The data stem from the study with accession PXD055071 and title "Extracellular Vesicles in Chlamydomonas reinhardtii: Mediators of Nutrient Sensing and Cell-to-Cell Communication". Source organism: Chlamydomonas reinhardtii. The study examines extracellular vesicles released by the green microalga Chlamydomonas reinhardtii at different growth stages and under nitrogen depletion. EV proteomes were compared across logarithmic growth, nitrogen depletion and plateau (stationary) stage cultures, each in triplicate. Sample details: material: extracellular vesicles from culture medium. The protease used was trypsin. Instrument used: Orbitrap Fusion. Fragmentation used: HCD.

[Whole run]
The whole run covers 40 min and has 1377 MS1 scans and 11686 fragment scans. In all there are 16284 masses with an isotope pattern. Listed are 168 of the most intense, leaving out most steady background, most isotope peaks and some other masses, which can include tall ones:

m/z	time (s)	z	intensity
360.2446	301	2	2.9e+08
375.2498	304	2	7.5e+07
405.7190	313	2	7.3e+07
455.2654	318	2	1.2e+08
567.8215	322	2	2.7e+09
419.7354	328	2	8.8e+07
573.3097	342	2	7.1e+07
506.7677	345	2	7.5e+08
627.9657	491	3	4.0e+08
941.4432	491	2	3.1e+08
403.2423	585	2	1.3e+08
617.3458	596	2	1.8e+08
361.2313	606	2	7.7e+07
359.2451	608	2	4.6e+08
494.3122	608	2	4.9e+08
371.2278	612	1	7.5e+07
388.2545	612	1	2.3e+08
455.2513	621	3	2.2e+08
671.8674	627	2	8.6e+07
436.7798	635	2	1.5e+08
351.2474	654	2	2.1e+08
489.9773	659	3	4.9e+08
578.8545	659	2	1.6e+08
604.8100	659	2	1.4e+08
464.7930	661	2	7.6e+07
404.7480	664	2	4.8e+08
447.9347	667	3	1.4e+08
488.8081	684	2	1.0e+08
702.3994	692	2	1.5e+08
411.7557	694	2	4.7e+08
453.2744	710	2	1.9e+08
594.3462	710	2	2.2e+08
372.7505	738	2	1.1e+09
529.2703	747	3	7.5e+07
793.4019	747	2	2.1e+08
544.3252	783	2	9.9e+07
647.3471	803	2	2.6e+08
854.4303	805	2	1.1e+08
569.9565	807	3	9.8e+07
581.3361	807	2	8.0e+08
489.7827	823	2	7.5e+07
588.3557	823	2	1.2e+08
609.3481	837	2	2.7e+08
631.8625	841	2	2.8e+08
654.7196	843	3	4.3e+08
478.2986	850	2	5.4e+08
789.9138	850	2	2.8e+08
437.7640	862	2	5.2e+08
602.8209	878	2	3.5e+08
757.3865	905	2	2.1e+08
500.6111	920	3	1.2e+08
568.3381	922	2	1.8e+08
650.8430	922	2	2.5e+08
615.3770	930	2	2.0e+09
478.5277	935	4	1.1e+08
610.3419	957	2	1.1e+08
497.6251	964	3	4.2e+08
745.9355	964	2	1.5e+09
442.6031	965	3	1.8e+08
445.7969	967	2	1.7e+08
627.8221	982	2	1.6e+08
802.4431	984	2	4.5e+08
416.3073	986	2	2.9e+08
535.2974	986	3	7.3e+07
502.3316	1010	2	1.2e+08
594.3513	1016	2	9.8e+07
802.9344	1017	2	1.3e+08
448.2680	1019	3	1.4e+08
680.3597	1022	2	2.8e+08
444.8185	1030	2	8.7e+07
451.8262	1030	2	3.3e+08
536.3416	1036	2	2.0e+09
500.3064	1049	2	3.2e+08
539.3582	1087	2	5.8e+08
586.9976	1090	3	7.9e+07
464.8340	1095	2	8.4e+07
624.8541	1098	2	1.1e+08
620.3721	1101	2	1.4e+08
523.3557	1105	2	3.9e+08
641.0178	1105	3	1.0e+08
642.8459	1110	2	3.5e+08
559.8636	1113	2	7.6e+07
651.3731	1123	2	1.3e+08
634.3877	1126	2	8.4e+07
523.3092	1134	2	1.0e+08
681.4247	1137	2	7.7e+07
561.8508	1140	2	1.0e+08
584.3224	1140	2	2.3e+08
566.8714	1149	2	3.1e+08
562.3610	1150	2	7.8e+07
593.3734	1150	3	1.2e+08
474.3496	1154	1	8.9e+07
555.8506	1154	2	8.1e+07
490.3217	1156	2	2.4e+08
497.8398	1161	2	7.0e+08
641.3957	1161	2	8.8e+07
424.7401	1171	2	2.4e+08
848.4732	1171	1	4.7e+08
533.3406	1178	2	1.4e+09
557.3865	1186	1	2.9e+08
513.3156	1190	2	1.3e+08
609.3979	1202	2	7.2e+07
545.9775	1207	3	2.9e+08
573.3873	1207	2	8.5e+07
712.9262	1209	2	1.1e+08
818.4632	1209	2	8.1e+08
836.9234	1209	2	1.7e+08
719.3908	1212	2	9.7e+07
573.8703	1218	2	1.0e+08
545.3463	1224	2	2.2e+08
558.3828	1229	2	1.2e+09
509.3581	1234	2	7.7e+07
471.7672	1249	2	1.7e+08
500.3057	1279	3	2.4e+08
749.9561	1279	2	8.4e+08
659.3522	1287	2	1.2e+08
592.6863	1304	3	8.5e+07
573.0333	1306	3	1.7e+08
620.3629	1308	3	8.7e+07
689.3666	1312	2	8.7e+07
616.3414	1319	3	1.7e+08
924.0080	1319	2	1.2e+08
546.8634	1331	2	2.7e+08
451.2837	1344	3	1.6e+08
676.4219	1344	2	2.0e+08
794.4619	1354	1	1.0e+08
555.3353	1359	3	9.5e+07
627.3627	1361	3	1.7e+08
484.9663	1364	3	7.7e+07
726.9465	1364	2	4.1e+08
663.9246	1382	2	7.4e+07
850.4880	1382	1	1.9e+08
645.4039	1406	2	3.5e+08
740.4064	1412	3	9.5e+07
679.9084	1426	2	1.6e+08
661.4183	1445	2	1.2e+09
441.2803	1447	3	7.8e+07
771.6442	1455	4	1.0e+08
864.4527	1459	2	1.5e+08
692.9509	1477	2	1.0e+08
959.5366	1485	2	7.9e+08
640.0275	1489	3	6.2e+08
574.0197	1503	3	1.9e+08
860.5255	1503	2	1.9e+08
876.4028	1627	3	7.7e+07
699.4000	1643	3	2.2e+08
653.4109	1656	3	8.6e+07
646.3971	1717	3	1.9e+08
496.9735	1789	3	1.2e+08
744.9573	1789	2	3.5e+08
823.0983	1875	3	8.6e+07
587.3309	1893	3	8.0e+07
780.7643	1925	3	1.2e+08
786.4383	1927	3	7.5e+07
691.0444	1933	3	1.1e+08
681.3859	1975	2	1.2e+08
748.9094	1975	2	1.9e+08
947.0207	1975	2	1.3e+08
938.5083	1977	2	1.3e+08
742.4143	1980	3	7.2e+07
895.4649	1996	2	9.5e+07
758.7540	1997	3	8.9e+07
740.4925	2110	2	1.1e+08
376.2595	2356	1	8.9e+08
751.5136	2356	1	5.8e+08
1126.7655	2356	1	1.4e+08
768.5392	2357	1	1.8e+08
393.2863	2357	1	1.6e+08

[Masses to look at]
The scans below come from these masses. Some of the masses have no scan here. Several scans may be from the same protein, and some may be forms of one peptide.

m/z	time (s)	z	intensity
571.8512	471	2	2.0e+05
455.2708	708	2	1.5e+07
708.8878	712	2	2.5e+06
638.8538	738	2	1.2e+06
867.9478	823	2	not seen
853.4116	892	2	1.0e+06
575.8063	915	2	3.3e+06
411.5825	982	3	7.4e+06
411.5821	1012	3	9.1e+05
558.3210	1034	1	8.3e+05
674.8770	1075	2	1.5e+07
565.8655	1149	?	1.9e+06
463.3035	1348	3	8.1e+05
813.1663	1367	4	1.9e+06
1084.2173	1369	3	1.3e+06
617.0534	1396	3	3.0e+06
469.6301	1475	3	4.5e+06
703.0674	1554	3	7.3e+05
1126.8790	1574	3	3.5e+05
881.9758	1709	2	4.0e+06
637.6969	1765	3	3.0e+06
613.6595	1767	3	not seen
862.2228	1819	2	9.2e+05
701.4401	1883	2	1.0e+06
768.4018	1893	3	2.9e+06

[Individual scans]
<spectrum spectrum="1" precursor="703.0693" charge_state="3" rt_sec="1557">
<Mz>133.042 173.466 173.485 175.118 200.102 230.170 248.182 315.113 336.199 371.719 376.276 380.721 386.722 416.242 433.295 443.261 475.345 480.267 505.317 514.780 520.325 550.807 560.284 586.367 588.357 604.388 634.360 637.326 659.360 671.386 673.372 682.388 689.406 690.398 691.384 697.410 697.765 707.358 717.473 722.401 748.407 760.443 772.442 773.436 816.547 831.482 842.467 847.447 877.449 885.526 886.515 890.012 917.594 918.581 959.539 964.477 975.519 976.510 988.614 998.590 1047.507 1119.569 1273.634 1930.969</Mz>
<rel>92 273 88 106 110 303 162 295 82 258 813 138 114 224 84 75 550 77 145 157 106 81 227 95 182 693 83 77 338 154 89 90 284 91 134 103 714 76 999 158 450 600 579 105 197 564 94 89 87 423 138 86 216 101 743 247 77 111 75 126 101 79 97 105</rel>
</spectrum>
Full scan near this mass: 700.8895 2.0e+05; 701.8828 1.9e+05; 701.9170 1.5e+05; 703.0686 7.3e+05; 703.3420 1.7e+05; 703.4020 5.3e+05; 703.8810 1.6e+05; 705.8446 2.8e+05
Best hit: no reliable match

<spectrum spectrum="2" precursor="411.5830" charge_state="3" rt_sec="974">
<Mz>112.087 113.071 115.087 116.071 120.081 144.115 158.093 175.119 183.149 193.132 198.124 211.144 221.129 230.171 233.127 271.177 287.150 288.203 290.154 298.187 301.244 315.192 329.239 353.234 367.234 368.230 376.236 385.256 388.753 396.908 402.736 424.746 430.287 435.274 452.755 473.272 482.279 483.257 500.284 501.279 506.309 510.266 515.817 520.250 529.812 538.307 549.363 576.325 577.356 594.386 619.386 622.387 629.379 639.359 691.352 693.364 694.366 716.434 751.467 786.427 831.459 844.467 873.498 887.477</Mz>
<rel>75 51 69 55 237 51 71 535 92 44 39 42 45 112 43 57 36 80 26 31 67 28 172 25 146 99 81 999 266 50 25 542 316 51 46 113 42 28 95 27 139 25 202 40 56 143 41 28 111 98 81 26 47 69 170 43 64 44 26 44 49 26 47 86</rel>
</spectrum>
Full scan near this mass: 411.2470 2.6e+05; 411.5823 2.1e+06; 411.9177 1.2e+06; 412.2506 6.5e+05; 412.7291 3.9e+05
Best hit: (tmt)-VTFRDPIR
Conf.: 99%
Fragment ions: imm. R-NH3 (112.09) | imm. F (120.08) | y1-NH3 (158.09) | y1 (175.12) | internal-PI-CO (183.15) | y3²⁺ (193.13) | internal-PI (211.14) | whole tag (230.17) | y2-NH3 (271.18) | y2 (288.20) | a1 (301.24) | b1 (329.24) | b4²⁺ (367.23) | y3-NH3 (368.23) | y3 (385.26) | b5²⁺ (424.75) | b2 (430.29) | y7²⁺ (452.76) | b6²⁺ (473.27) | y4-NH3 (483.26) | y4 (500.28) | internal-TFRD (520.25) | b7²⁺ (529.81) | a3 (549.36) | b3 (577.36) | y5-NH3 (639.36) | b4-NH3 (716.43) | y6-NH3 (786.43) | b5-NH3 (831.46) | y7-NH3 (887.48)

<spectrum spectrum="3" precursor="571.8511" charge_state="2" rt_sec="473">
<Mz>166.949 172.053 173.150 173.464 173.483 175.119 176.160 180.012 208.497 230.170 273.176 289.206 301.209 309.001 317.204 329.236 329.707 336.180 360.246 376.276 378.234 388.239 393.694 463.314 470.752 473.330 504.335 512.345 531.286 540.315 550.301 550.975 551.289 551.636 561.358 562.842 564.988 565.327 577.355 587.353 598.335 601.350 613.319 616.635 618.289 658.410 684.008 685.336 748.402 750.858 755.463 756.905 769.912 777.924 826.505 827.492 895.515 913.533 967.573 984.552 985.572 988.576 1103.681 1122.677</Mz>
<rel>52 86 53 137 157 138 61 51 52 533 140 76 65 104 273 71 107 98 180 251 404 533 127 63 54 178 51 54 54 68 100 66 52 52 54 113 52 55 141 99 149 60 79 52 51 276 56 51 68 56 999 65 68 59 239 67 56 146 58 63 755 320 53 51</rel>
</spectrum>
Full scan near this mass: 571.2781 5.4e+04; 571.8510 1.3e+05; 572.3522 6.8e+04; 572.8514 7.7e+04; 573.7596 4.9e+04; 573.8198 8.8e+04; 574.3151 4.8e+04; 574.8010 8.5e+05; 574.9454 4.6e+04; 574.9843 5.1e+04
Best hit: (tmt)-SAPPGQK(tmt)
Conf.: 90%
Fragment ions: whole tag (230.17) | a1 (289.21) | b1 (317.20) | y4²⁺ (329.71) | a2 (360.25) | y1 (376.28) | y5²⁺ (378.23) | b2 (388.24) | y2 (504.34) | y3 (561.36) | parent-H2O²⁺ (562.84) | y4 (658.41) | y5 (755.46) | y6 (826.51)

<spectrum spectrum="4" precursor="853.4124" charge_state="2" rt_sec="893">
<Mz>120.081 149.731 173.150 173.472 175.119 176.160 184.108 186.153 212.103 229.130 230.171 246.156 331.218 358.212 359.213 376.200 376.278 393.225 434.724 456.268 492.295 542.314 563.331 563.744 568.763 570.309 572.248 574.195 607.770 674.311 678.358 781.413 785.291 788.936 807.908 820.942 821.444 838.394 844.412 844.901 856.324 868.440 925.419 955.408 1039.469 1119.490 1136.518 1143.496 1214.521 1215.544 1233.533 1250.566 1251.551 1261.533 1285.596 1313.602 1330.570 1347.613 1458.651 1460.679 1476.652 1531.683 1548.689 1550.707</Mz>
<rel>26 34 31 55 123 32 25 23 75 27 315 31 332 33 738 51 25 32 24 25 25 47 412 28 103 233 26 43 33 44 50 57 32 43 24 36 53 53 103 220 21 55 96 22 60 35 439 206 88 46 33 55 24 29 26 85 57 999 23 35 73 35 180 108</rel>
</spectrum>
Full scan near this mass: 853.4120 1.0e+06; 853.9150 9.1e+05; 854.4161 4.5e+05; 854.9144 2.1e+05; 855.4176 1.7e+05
Best hit: (tmt)-EPNPNSC(cam)DAVFAR
Conf.: 99%
Fragment ions: imm. F (120.08) | y1 (175.12) | internal-PN-CO (184.11) | internal-PN (212.10) | y2-NH3 (229.13) | whole tag (230.17) | y2 (246.16) | a1 (331.22) | b1 (359.21) | y3-NH3 (376.20) | y3 (393.23) | b2 (456.27) | y4 (492.30) | a3 (542.31) | y5 (563.33) | y10²⁺ (568.76) | b3 (570.31) | internal-PNSC(cam)D (574.20) | y12²⁺ (674.31) | y6 (678.36) | b5 (781.41) | y7 (838.39) | parent-H2O²⁺ (844.41) | parent-NH3²⁺ (844.90) | b6 (868.44) | y8 (925.42) | y9 (1039.47) | y10-NH3 (1119.49) | y10 (1136.52) | b8 (1143.50) | y11-NH3 (1233.53) | y11 (1250.57) | b10 (1313.60) | y12 (1347.61) | b11 (1460.68)

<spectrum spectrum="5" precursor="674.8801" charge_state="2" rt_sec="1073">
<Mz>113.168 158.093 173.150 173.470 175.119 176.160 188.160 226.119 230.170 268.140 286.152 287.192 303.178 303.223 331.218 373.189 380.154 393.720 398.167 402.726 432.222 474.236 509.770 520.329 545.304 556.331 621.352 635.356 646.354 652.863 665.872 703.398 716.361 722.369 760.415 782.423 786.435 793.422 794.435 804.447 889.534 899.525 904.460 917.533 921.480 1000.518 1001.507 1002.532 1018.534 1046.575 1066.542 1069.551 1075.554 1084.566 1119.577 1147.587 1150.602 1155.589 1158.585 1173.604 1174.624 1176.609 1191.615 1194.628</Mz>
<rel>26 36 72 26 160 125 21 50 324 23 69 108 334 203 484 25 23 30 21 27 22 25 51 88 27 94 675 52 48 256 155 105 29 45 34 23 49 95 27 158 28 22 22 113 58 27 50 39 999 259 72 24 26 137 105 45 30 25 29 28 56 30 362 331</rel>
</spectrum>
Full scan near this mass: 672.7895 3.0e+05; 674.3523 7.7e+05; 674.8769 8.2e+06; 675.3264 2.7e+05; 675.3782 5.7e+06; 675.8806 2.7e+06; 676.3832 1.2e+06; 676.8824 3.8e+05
Best hit: (tmt)-TPQFTLEQR
Conf.: 90%
Fragment ions: y1-NH3 (158.09) | y1 (175.12) | internal-PQ (226.12) | whole tag (230.17) | y2-NH3 (286.15) | y2 (303.18) | a1 (303.22) | b1 (331.22) | internal-PQF (373.19) | y3 (432.22) | internal-PQFT (474.24) | y8²⁺ (509.77) | y4 (545.30) | b3 (556.33) | y5 (646.35) | parent-H2O²⁺ (665.87) | b4 (703.40) | internal-PQFTLE (716.36) | b5-H2O (786.44) | y6 (793.42) | b5 (804.45) | a6 (889.53) | b6-H2O (899.53) | y7-NH3 (904.46) | b6 (917.53) | y7 (921.48) | y8-H2O (1000.52) | y8-NH3 (1001.51) | y8 (1018.53) | b7 (1046.58) | b8 (1174.62)

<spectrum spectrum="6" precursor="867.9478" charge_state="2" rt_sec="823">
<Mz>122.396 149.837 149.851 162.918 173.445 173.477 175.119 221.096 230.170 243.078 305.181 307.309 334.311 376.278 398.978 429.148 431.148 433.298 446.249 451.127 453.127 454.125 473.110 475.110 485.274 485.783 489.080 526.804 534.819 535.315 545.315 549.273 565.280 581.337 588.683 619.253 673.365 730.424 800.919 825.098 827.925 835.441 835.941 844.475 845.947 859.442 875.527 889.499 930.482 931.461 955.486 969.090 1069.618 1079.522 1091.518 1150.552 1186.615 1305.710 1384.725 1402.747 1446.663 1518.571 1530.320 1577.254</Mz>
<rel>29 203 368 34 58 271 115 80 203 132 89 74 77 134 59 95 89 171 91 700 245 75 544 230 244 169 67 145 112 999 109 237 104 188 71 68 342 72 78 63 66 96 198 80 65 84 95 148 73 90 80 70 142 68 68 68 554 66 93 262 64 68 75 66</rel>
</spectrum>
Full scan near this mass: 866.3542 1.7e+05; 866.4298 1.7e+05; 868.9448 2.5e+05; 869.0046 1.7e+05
Best hit: unidentified

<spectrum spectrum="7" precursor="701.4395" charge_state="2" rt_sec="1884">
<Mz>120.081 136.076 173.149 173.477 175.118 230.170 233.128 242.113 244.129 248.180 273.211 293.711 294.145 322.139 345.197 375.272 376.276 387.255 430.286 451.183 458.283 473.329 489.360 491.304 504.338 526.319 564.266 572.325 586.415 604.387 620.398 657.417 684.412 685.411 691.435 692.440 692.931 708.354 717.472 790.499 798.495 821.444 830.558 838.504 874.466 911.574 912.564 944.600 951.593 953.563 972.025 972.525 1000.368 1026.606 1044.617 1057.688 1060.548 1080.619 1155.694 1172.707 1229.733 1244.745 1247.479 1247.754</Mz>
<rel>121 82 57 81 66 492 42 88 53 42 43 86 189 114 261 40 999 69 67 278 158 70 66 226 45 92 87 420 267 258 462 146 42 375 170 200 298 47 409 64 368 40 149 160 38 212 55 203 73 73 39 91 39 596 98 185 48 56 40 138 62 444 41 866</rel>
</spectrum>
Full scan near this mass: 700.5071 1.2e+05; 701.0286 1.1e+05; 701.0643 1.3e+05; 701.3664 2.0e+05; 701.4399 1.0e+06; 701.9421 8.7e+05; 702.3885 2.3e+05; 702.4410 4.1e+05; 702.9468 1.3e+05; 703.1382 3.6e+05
Best hit: (tmt)-DLNILLDK(tmt)
Conf.: 99%
Fragment ions: whole tag (230.17) | b1 (345.20) | y1 (376.28) | a2 (430.29) | b2 (458.28) | y2 (491.30) | b3 (572.33) | y3 (604.39) | a4 (657.42) | b4 (685.41) | parent-H2O²⁺ (692.44) | parent-NH3²⁺ (692.93) | y4 (717.47) | b5 (798.50) | y5 (830.56) | b6 (911.57) | y6 (944.60) | b7 (1026.61) | y7 (1057.69)

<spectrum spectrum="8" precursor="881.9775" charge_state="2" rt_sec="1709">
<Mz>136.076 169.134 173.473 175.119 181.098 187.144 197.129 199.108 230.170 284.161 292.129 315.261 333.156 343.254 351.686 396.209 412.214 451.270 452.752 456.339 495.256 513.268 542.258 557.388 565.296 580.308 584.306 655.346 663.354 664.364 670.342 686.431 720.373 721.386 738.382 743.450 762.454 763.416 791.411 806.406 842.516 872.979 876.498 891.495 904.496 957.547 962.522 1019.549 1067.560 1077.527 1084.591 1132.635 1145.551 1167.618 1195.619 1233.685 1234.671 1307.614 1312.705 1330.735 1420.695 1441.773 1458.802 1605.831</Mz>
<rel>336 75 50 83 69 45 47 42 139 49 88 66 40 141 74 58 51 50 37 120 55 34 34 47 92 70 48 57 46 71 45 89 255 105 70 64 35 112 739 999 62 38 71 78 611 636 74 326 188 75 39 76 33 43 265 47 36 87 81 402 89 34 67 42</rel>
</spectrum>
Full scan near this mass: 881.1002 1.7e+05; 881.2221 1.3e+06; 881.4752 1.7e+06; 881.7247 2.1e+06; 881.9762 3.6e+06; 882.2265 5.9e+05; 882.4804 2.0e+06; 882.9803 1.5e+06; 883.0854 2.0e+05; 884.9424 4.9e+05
Best hit: (tmt)-LITEGVDPEELYR
Conf.: 99%
Fragment ions: imm. Y (136.08) | y1 (175.12) | whole tag (230.17) | a1 (315.26) | b1 (343.25) | y3 (451.27) | b2 (456.34) | b3 (557.39) | y4 (580.31) | b4 (686.43) | b5 (743.45) | y6 (806.41) | b6 (842.52) | parent-H2O²⁺ (872.98) | b7 (957.55) | y9 (1077.53) | y11 (1307.61) | b10 (1312.71) | y12 (1420.70)
Likely interfering peptide: (tmt)-GTSSTGALYQPVSGATAATIQPTIGAVQVTTSTR (4+, m/z 881.22): y5 (565.30) | b5 (663.35) | y6 (664.36) | b6 (720.37) | b7 (791.41) | y8 (891.50) | b8 (904.50) | y9 (962.52) | y10 (1019.55) | b9 (1067.56) | y11 (1132.64) | b10 (1195.62) | y12 (1233.69) | y13 (1330.74) | y14 (1458.80)

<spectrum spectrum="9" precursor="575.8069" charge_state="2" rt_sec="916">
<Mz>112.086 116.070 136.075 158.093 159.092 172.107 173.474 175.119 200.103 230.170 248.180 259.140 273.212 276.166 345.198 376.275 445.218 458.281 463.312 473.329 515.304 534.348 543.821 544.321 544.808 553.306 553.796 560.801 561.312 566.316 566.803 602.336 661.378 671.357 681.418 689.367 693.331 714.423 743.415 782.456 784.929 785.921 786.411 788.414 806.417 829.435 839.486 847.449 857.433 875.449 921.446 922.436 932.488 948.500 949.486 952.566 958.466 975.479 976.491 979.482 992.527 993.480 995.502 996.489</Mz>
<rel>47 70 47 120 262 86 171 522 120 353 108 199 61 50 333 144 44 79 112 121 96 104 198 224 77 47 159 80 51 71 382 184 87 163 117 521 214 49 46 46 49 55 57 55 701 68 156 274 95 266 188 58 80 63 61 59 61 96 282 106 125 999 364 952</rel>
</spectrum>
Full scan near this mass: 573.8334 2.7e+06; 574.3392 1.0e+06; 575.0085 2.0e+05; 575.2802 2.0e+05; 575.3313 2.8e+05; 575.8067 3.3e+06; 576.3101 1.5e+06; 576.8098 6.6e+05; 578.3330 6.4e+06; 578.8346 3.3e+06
Best hit: (tmt)-DLGSSWTR
Conf.: 99%
Fragment ions: imm. R-NH3 (112.09) | y1-NH3 (158.09) | imm. W (159.09) | y1 (175.12) | whole tag (230.17) | y2-NH3 (259.14) | y2 (276.17) | b1 (345.20) | y3-NH3 (445.22) | b2 (458.28) | b3 (515.30) | parent-H2O²⁺ (566.80) | b4 (602.34) | b5-H2O (671.36) | b5 (689.37) | y6 (693.33) | y7 (806.42) | a6 (847.45) | b6-H2O (857.43) | b6 (875.45) | a7 (948.50) | b7 (976.49)

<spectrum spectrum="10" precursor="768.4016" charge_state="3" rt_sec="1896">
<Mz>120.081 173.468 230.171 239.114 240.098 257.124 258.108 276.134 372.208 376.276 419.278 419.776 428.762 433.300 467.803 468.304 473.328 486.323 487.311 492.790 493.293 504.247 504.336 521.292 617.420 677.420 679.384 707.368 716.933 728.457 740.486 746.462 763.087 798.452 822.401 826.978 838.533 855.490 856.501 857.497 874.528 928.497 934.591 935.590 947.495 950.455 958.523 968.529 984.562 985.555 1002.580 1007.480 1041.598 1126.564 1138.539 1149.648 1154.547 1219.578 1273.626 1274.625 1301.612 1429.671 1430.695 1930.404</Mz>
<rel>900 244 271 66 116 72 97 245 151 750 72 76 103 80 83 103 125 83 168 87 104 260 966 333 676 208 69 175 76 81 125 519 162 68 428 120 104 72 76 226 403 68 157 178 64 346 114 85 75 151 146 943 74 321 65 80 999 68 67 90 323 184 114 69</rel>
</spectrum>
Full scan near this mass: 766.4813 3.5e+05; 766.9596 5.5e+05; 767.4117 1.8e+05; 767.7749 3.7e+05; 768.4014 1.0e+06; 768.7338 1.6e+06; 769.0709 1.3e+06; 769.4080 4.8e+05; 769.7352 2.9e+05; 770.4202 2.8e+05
Best hit: (tmt)-YQWDQGFFQQEIQK(tmt)
Conf.: 99%
Fragment ions: imm. F (120.08) | whole tag (230.17) | internal-QE-H2O (240.10) | internal-QQ (257.12) | internal-QE (258.11) | internal-FQ (276.13) | y1 (376.28) | y5-H2O²⁺ (428.76) | y2-H2O (486.32) | y2-NH3 (487.31) | y6-H2O²⁺ (492.79) | a2 (493.29) | y2 (504.34) | b2 (521.29) | y3 (617.42) | a3 (679.38) | b3 (707.37) | y4-H2O (728.46) | y4 (746.46) | b4 (822.40) | y5-H2O (856.50) | y5-NH3 (857.50) | y5 (874.53) | b5 (950.46) | y6-H2O (984.56) | y6-NH3 (985.56) | y6 (1002.58) | b6 (1007.48) | y7 (1149.65) | b7 (1154.55) | a8 (1273.63) | a8 M+1 (1274.63) | b8 (1301.61) | b9 (1429.67)

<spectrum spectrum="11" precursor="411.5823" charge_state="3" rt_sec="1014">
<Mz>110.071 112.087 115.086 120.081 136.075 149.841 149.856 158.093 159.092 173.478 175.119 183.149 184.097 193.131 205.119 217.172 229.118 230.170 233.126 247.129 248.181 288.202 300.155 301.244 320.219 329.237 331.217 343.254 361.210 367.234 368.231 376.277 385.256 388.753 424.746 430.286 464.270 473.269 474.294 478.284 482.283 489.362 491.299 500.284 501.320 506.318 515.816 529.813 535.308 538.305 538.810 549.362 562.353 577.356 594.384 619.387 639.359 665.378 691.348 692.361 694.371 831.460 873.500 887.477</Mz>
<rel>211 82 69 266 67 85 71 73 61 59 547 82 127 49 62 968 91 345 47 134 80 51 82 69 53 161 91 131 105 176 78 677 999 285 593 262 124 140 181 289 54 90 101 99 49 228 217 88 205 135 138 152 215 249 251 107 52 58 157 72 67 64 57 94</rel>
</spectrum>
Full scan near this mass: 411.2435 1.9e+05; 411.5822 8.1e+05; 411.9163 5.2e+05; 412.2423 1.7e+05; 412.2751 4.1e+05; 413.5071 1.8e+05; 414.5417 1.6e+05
The same precursor as scan 2. Shared peaks include that scan's b5²⁺, b6²⁺, b7²⁺, y1, y2, y3, y3²⁺ and y4.
Best hit: (tmt)-VTFRDPIR
Conf.: 99%
Fragment ions: imm. R-NH3 (112.09) | imm. F (120.08) | y1-NH3 (158.09) | y1 (175.12) | y3²⁺ (193.13) | whole tag (230.17) | y2 (288.20) | a1 (301.24) | b1 (329.24) | b4²⁺ (367.23) | y3-NH3 (368.23) | y3 (385.26) | b5²⁺ (424.75) | b2 (430.29) | b6-H2O²⁺ (464.27) | b6²⁺ (473.27) | y4 (500.28) | b7²⁺ (529.81) | a3 (549.36) | b3 (577.36) | y5-NH3 (639.36) | b5-NH3 (831.46) | y7-NH3 (887.48)

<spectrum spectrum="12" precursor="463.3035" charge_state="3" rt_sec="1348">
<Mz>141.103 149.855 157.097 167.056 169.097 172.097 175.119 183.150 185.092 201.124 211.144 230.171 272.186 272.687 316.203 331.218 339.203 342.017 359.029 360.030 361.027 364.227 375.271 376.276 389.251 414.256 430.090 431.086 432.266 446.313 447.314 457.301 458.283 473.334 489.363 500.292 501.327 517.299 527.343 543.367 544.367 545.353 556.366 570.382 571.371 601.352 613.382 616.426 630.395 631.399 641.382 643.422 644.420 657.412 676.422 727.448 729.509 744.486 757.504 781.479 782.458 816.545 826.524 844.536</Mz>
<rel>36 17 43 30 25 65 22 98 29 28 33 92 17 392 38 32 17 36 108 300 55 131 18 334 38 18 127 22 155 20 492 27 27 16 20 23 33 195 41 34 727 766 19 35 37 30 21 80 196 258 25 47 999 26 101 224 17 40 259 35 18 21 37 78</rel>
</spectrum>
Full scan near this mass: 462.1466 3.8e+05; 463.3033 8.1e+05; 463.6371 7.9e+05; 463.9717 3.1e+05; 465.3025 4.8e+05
Best hit: (tmt)-TTLVLSPAK(tmt)
Conf.: 99%
Fragment ions: internal-PA-CO (141.10) | internal-SP-CO (157.10) | internal-PA (169.10) | internal-SP (185.09) | internal-LS (201.12) | whole tag (230.17) | y3²⁺ (272.69) | y4²⁺ (316.20) | b1 (331.22) | y1 (376.28) | b2-H2O (414.26) | b2 (432.27) | y2 (447.31) | parent-H2O³⁺ (457.30) | b3-H2O (527.34) | y3 (544.37) | b3 (545.35) | y4-H2O (613.38) | a4 (616.43) | y4 (631.40) | b4 (644.42) | a5 (729.51) | y5 (744.49) | b5 (757.50) | a6 (816.55) | b6-H2O (826.52) | b6 (844.54)

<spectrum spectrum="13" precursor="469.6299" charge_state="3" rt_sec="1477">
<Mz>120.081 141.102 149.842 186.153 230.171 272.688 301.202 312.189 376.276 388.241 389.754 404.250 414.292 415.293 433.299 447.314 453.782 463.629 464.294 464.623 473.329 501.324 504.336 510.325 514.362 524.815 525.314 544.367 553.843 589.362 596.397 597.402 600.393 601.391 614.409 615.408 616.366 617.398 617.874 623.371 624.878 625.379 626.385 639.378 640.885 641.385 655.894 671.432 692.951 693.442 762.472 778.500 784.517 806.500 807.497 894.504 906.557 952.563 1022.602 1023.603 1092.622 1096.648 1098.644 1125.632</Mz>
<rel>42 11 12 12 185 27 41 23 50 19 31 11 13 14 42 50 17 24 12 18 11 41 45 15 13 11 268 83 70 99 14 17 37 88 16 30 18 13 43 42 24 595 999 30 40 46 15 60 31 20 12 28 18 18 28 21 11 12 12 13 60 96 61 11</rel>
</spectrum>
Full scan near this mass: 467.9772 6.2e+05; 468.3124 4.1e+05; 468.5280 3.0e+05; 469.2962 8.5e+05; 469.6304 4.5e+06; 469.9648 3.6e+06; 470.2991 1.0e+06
Best hit: unknown

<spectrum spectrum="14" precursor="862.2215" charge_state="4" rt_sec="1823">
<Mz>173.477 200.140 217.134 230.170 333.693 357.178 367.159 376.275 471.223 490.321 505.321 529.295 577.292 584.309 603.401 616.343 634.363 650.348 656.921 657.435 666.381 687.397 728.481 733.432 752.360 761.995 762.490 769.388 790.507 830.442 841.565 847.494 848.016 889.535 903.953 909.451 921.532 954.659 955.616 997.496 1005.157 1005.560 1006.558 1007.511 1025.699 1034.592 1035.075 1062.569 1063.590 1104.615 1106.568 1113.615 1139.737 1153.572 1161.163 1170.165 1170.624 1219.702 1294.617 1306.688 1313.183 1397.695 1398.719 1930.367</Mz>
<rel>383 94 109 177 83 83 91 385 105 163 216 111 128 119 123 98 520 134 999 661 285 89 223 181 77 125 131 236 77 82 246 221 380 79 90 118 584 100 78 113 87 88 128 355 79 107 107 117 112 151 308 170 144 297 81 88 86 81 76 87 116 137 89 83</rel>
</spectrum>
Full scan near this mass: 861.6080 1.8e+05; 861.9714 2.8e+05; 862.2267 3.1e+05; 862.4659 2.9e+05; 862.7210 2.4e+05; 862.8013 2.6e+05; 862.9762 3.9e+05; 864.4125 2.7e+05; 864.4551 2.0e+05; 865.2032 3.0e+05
Best hit: (tmt)-AALSIGNVK(tmt)PLGDM(ox)PEGTIVC(cam)NVEEK(tmt) at M+1
Conf.: 98%
Fragment ions: whole tag (230.17) | y1 (376.28) | y2 (505.32) | y3-H2O (616.34) | y3 (634.36) | b9²⁺ (656.92) | y4 (733.43) | b11²⁺ (762.00) | b11²⁺ M+1 (762.49) | b12²⁺ (790.51) | y5-NH3 (830.44) | b13²⁺ (848.02) | b14²⁺ (921.53) | y6 (1007.51) | b16²⁺ (1034.59) | b18-H2O²⁺ (1104.62) | y7 (1106.57) | b18²⁺ (1113.62) | b19-H2O²⁺ (1161.16) | b19²⁺ (1170.17) | b20²⁺ (1219.70)

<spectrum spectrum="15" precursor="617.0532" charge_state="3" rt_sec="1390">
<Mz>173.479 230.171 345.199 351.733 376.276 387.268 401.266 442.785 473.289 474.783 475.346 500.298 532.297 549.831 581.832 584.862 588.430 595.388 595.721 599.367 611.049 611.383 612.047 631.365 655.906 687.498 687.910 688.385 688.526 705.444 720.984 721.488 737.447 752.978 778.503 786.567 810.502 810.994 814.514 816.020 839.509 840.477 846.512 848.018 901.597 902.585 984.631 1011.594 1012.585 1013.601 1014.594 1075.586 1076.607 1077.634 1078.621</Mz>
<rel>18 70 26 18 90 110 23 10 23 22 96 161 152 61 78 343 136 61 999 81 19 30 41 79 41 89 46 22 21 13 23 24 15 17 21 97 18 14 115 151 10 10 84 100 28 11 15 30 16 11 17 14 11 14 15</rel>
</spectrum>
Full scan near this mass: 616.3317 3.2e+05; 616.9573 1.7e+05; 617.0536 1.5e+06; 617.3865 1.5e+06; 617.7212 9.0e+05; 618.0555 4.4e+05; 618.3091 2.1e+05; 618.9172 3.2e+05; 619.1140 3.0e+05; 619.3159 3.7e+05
Best hit: (tmt)-DK(tmt)VM(ox)DVVLVK(tmt)
Conf.: 99%
Fragment ions: whole tag (230.17) | b1 (345.20) | b2²⁺ (351.73) | y1 (376.28) | b3²⁺ (401.27) | y6-NH3²⁺ (442.79) | b4²⁺ (474.78) | y2 (475.35) | b5²⁺ (532.30) | b6²⁺ (581.83) | y3 (588.43) | parent-CH4SO³⁺ (595.72) | parent-H2O³⁺ (611.05) | parent-NH3³⁺ (611.38) | b7²⁺ (631.37) | y4 (687.50) | b8²⁺ (687.91) | y9-CH4SO²⁺ (720.98) | y9-CH4SO²⁺ M+1 (721.49) | b9²⁺ (737.45) | y9²⁺ (752.98) | y5 (786.57) | y6 (901.60) | y7-CH4SO (984.63)

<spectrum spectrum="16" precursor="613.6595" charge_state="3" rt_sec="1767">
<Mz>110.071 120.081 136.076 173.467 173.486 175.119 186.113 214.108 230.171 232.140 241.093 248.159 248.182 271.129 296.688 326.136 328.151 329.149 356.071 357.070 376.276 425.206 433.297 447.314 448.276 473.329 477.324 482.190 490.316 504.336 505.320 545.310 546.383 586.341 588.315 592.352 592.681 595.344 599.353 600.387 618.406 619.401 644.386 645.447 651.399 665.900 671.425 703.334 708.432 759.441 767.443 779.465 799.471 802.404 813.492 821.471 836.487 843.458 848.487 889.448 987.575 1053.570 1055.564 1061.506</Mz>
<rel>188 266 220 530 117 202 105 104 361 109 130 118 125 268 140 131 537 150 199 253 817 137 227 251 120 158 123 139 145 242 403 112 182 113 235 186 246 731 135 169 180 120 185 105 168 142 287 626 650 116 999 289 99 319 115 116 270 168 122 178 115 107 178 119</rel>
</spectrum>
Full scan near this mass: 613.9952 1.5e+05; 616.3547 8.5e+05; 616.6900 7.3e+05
Best hit: (tmt)-FAFIAGNSVDNEIGR
Conf.: 99%
Fragment ions: imm. F (120.08) | y1 (175.12) | whole tag (230.17) | y2 (232.14) | b2 (448.28) | y5 (588.32) | b3 (595.34) | y6 (703.33) | b4 (708.43) | b5 (779.47) | y7 (802.40) | b6 (836.49)

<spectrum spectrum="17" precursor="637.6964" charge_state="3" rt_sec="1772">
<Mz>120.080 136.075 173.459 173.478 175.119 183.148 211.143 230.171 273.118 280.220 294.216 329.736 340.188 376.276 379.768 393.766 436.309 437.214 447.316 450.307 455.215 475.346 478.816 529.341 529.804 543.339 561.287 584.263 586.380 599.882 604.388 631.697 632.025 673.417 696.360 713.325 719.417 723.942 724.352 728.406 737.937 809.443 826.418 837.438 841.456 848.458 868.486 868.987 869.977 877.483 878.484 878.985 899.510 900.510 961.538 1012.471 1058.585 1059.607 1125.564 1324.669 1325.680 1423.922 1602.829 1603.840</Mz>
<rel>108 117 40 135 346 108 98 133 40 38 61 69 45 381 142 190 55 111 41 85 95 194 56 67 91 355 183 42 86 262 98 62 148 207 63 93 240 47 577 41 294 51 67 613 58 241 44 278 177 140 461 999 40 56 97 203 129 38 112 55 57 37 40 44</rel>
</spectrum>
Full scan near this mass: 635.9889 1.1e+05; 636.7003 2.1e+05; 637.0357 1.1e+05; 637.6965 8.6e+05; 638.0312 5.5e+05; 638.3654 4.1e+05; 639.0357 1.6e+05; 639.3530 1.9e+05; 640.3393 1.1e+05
Best hit: (tmt)-K(tmt)AQLGEIFEFDR
Conf.: 99%
Fragment ions: imm. F (120.08) | y1 (175.12) | whole tag (230.17) | y2-NH3 (273.12) | b1²⁺ (294.22) | b2²⁺ (329.74) | b3²⁺ (393.77) | y3 (437.21) | b4²⁺ (450.31) | b5²⁺ (478.82) | b6²⁺ (543.34) | b7²⁺ (599.88) | parent-H2O³⁺ (631.70) | parent-NH3³⁺ (632.03) | b8²⁺ (673.42) | y5 (713.33) | b9²⁺ (737.94) | b11²⁺ (868.99) | y8 (1012.47) | y9 (1125.56)

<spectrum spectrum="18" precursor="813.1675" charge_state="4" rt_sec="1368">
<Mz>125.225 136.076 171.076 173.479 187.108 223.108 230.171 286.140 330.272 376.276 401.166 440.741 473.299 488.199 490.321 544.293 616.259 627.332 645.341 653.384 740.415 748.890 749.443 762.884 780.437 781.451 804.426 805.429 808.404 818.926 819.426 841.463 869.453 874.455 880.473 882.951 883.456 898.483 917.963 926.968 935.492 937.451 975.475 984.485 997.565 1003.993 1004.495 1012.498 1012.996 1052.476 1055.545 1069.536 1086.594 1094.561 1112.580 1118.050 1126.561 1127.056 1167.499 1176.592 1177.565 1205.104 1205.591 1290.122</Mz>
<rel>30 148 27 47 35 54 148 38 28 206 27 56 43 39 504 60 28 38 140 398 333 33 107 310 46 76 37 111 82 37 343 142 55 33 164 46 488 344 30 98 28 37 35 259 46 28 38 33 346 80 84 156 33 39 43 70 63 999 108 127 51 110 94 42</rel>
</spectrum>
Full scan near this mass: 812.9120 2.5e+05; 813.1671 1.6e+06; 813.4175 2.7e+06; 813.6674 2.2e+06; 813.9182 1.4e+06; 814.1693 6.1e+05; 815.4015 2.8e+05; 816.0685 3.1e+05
Best hit: (tmt)-ENATYEDDK(tmt)LQSDGLDVGTSYNK(tmt)
Conf.: 99%
Fragment ions: imm. Y (136.08) | whole tag (230.17) | internal-DGL (286.14) | y1 (376.28) | internal-DGLD (401.17) | y6-H2O²⁺ (440.74) | y2 (490.32) | b3 (544.29) | b4-H2O (627.33) | b4 (645.34) | y3 (653.38) | y4 (740.42) | b9²⁺ (762.88) | b5 (808.40) | b10²⁺ (819.43) | y5 (841.46) | b11-H2O²⁺ (874.46) | y6-H2O (880.47) | b11²⁺ (883.46) | y6 (898.48) | b12-H2O²⁺ (917.96) | b12²⁺ (926.97) | b6 (937.45) | b13-H2O²⁺ (975.48) | b13²⁺ (984.49) | b14-H2O²⁺ (1003.99) | b14-H2O²⁺ M+1 (1004.50) | b14²⁺ (1013.00) | b7 (1052.48) | b15²⁺ (1069.54) | y8-H2O (1094.56) | y8 (1112.58) | b16-H2O²⁺ (1118.05) | b16²⁺ (1127.06) | b8 (1167.50) | b17²⁺ (1176.59) | b18²⁺ (1205.10) | b20-H2O²⁺ (1290.12)

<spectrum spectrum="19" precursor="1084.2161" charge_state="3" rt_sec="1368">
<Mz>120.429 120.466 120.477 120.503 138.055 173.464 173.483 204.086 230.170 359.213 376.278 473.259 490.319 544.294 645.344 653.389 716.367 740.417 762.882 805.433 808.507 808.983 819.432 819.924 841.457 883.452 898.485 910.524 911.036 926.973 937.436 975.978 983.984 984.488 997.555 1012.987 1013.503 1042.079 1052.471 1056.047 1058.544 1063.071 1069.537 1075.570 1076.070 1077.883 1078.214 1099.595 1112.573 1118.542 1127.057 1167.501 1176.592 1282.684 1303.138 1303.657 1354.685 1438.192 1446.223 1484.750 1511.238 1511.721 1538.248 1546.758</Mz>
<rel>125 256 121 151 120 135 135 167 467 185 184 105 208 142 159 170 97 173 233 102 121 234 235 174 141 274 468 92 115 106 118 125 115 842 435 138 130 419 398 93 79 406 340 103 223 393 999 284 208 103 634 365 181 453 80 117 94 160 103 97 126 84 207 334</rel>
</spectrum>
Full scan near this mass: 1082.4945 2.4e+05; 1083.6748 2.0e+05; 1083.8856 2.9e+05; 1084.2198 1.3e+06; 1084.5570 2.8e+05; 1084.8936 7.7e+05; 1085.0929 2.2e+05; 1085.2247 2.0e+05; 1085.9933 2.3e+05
Best hit: (tmt)-ENATYEDDK(tmt)LQSDGLDVGTSYNK(tmt) at M+1
Conf.: 99%
Fragment ions: whole tag (230.17) | b1 (359.21) | y1 (376.28) | b2 (473.26) | y2 (490.32) | b3 (544.29) | b4 (645.34) | y3 (653.39) | y4 (740.42) | b9²⁺ (762.88) | b10²⁺ (819.43) | y5 (841.46) | b11²⁺ (883.45) | y6 (898.49) | b12²⁺ (926.97) | b6 (937.44) | b13-NH3²⁺ (975.98) | b13²⁺ (984.49) | y7 (997.56) | b14²⁺ (1012.99) | y15²⁺ (1042.08) | b7 (1052.47) | b15²⁺ (1069.54) | parent-H2O³⁺ (1077.88) | parent-NH3³⁺ (1078.21) | y16²⁺ (1099.60) | y8 (1112.57) | b16-NH3²⁺ (1118.54) | b16²⁺ (1127.06) | b8 (1167.50) | b17²⁺ (1176.59) | y10 (1282.68) | y19²⁺ (1303.14) | y22²⁺ (1446.22) | y12 (1484.75)

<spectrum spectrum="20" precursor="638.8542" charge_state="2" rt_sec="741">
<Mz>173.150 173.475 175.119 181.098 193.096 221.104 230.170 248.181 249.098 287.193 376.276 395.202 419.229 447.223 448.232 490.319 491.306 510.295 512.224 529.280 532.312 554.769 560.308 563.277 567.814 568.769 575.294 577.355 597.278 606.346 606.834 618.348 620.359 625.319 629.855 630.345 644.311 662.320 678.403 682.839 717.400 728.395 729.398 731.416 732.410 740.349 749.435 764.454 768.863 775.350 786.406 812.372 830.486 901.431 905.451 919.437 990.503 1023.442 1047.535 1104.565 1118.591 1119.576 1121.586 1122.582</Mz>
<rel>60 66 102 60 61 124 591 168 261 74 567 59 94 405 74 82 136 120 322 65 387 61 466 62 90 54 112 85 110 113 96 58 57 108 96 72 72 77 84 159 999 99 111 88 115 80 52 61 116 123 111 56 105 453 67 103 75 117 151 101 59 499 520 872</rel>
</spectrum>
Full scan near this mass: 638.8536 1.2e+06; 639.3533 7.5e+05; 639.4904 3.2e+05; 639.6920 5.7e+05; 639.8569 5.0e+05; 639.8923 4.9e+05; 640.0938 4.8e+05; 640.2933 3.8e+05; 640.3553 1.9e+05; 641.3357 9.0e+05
Best hit: (tmt)-GC(cam)IPEDK(tmt)
Conf.: 95%
Fragment ions: whole tag (230.17) | b1 (287.19) | y1 (376.28) | a2 (419.23) | b2 (447.22) | y2 (491.31) | a3 (532.31) | b3 (560.31) | parent-H2O²⁺ (629.86) | parent-NH3²⁺ (630.35) | y4 (717.40) | b5 (786.41) | y5 (830.49) | b6 (901.43) | y6 (990.50)

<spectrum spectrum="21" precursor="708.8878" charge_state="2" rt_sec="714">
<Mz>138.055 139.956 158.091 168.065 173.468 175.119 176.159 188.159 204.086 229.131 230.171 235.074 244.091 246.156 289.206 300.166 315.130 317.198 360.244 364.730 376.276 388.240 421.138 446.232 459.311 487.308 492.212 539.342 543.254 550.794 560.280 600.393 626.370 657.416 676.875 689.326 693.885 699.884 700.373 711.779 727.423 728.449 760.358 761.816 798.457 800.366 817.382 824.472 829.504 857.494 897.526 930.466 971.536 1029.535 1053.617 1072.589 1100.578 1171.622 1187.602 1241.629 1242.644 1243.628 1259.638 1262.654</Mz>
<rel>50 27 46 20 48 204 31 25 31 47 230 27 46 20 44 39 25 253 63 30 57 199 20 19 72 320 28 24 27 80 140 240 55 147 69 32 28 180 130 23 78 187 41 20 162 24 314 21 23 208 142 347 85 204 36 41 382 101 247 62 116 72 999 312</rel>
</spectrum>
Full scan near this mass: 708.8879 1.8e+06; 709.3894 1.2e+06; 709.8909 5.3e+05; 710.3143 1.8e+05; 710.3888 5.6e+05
Best hit: (tmt)-SAVLGAENEAAR
Conf.: 99%
Fragment ions: y1-NH3 (158.09) | y1 (175.12) | y2-NH3 (229.13) | whole tag (230.17) | internal-EN (244.09) | y2 (246.16) | a1 (289.21) | y3-NH3 (300.17) | internal-AEN (315.13) | a2 (360.24) | b2 (388.24) | y4 (446.23) | a3 (459.31) | b3 (487.31) | y5-NH3 (543.25) | y11²⁺ (550.79) | y5 (560.28) | b4 (600.39) | b5 (657.42) | y6 (689.33) | parent-H2O²⁺ (699.88) | parent-NH3²⁺ (700.37) | b6 (728.45) | y7 (760.36) | y8 (817.38) | a7 (829.50) | b7 (857.49) | y9 (930.47) | b8 (971.54) | y10 (1029.54) | a9 (1072.59) | b9 (1100.58) | b10 (1171.62) | b11 (1242.64)

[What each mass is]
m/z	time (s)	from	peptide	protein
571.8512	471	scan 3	(tmt)-SAPPGQK(tmt)	Uncharacterized protein (A0A2K3D552)
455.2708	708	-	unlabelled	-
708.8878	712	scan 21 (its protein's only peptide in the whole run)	(tmt)-SAVLGAENEAAR	Major facilitator superfamily (MFS) profile domain-containing protein (A0A2K3DDT8) (rests on one peptide)
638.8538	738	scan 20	(tmt)-GC(cam)IPEDK(tmt)	SSD domain-containing protein (A0A2K3D3I8)
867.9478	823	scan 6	unlabelled	-
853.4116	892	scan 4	(tmt)-EPNPNSC(cam)DAVFAR	Ppc2
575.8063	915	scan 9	(tmt)-DLGSSWTR	Peptidase M43 pregnancy-associated plasma-A domain-containing protein (A0A2K3E848)
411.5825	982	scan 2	(tmt)-VTFRDPIR	Uncharacterized protein (A0A2K3D552)
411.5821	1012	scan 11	(tmt)-VTFRDPIR	Uncharacterized protein (A0A2K3D552)
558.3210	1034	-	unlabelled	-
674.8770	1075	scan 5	(tmt)-TPQFTLEQR	Uncharacterized protein (A0A2K3DBL0)
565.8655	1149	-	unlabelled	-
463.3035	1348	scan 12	(tmt)-TTLVLSPAK(tmt)	Peptidase M43 pregnancy-associated plasma-A domain-containing protein (A0A2K3E848)
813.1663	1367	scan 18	(tmt)-ENATYEDDK(tmt)LQSDGLDVGTSYNK(tmt)	Uncharacterized protein (A0A2K3DBL0)
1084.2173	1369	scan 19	(tmt)-ENATYEDDK(tmt)LQSDGLDVGTSYNK(tmt) at M+1	Uncharacterized protein (A0A2K3DBL0)
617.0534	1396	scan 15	(tmt)-DK(tmt)VM(ox)DVVLVK(tmt)	Uncharacterized protein (A0A2K3DBL0)
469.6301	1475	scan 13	unlabelled	-
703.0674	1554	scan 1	unlabelled	-
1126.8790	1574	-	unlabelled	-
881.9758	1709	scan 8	(tmt)-LITEGVDPEELYR	Ppc2
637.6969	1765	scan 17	(tmt)-K(tmt)AQLGEIFEFDR	psbB
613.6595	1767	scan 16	(tmt)-FAFIAGNSVDNEIGR	SSD domain-containing protein (A0A2K3D3I8)
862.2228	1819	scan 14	(tmt)-AALSIGNVK(tmt)PLGDM(ox)PEGTIVC(cam)NVEEK(tmt) at M+1	Uncharacterized protein (A0A2K3D552)
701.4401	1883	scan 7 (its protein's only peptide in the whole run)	(tmt)-DLNILLDK(tmt)	Plastid lipid-associated protein/fibrillin conserved domain-containing protein (A8IJK0) (rests on one peptide)
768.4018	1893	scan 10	(tmt)-YQWDQGFFQQEIQK(tmt)	psbB

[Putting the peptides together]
- Scans 2, 3, 11 and 14: 3 peptides of Uncharacterized protein (CHLRE_12g535851v5, A0A2K3D552). These scans cover residues 89-96, 122-147 and 256-262 of its 287 residues.
- Scans 4 and 8: 2 peptides of Phosphoenolpyruvate carboxylase 2 (Ppc2, Q6R2V6). These scans cover residues 117-142 of its 1221 residues.
- Scans 5, 15, 18 and 19: 3 peptides of Uncharacterized protein (CHLRE_10g456600v5, A0A2K3DBL0). These scans cover residues 30-52, 227-236 and 780-788 of its 1380 residues.
- Scans 9 and 12: 2 peptides of Peptidase M43 pregnancy-associated plasma-A domain-containing protein (CHLRE_01g051300v5, A0A2K3E848). These scans cover residues 332-340 and 593-600 of its 988 residues.
- Scans 10 and 17: 2 peptides of Photosystem II CP47 reaction center protein (psbB, P37255). These scans cover residues 273-286 and 423-434 of its 508 residues.
- Scans 16 and 20: 2 peptides of SSD domain-containing protein (CHLRE_12g496350v5, A0A2K3D3I8). These scans cover residues 284-298 and 788-794 of its 1146 residues.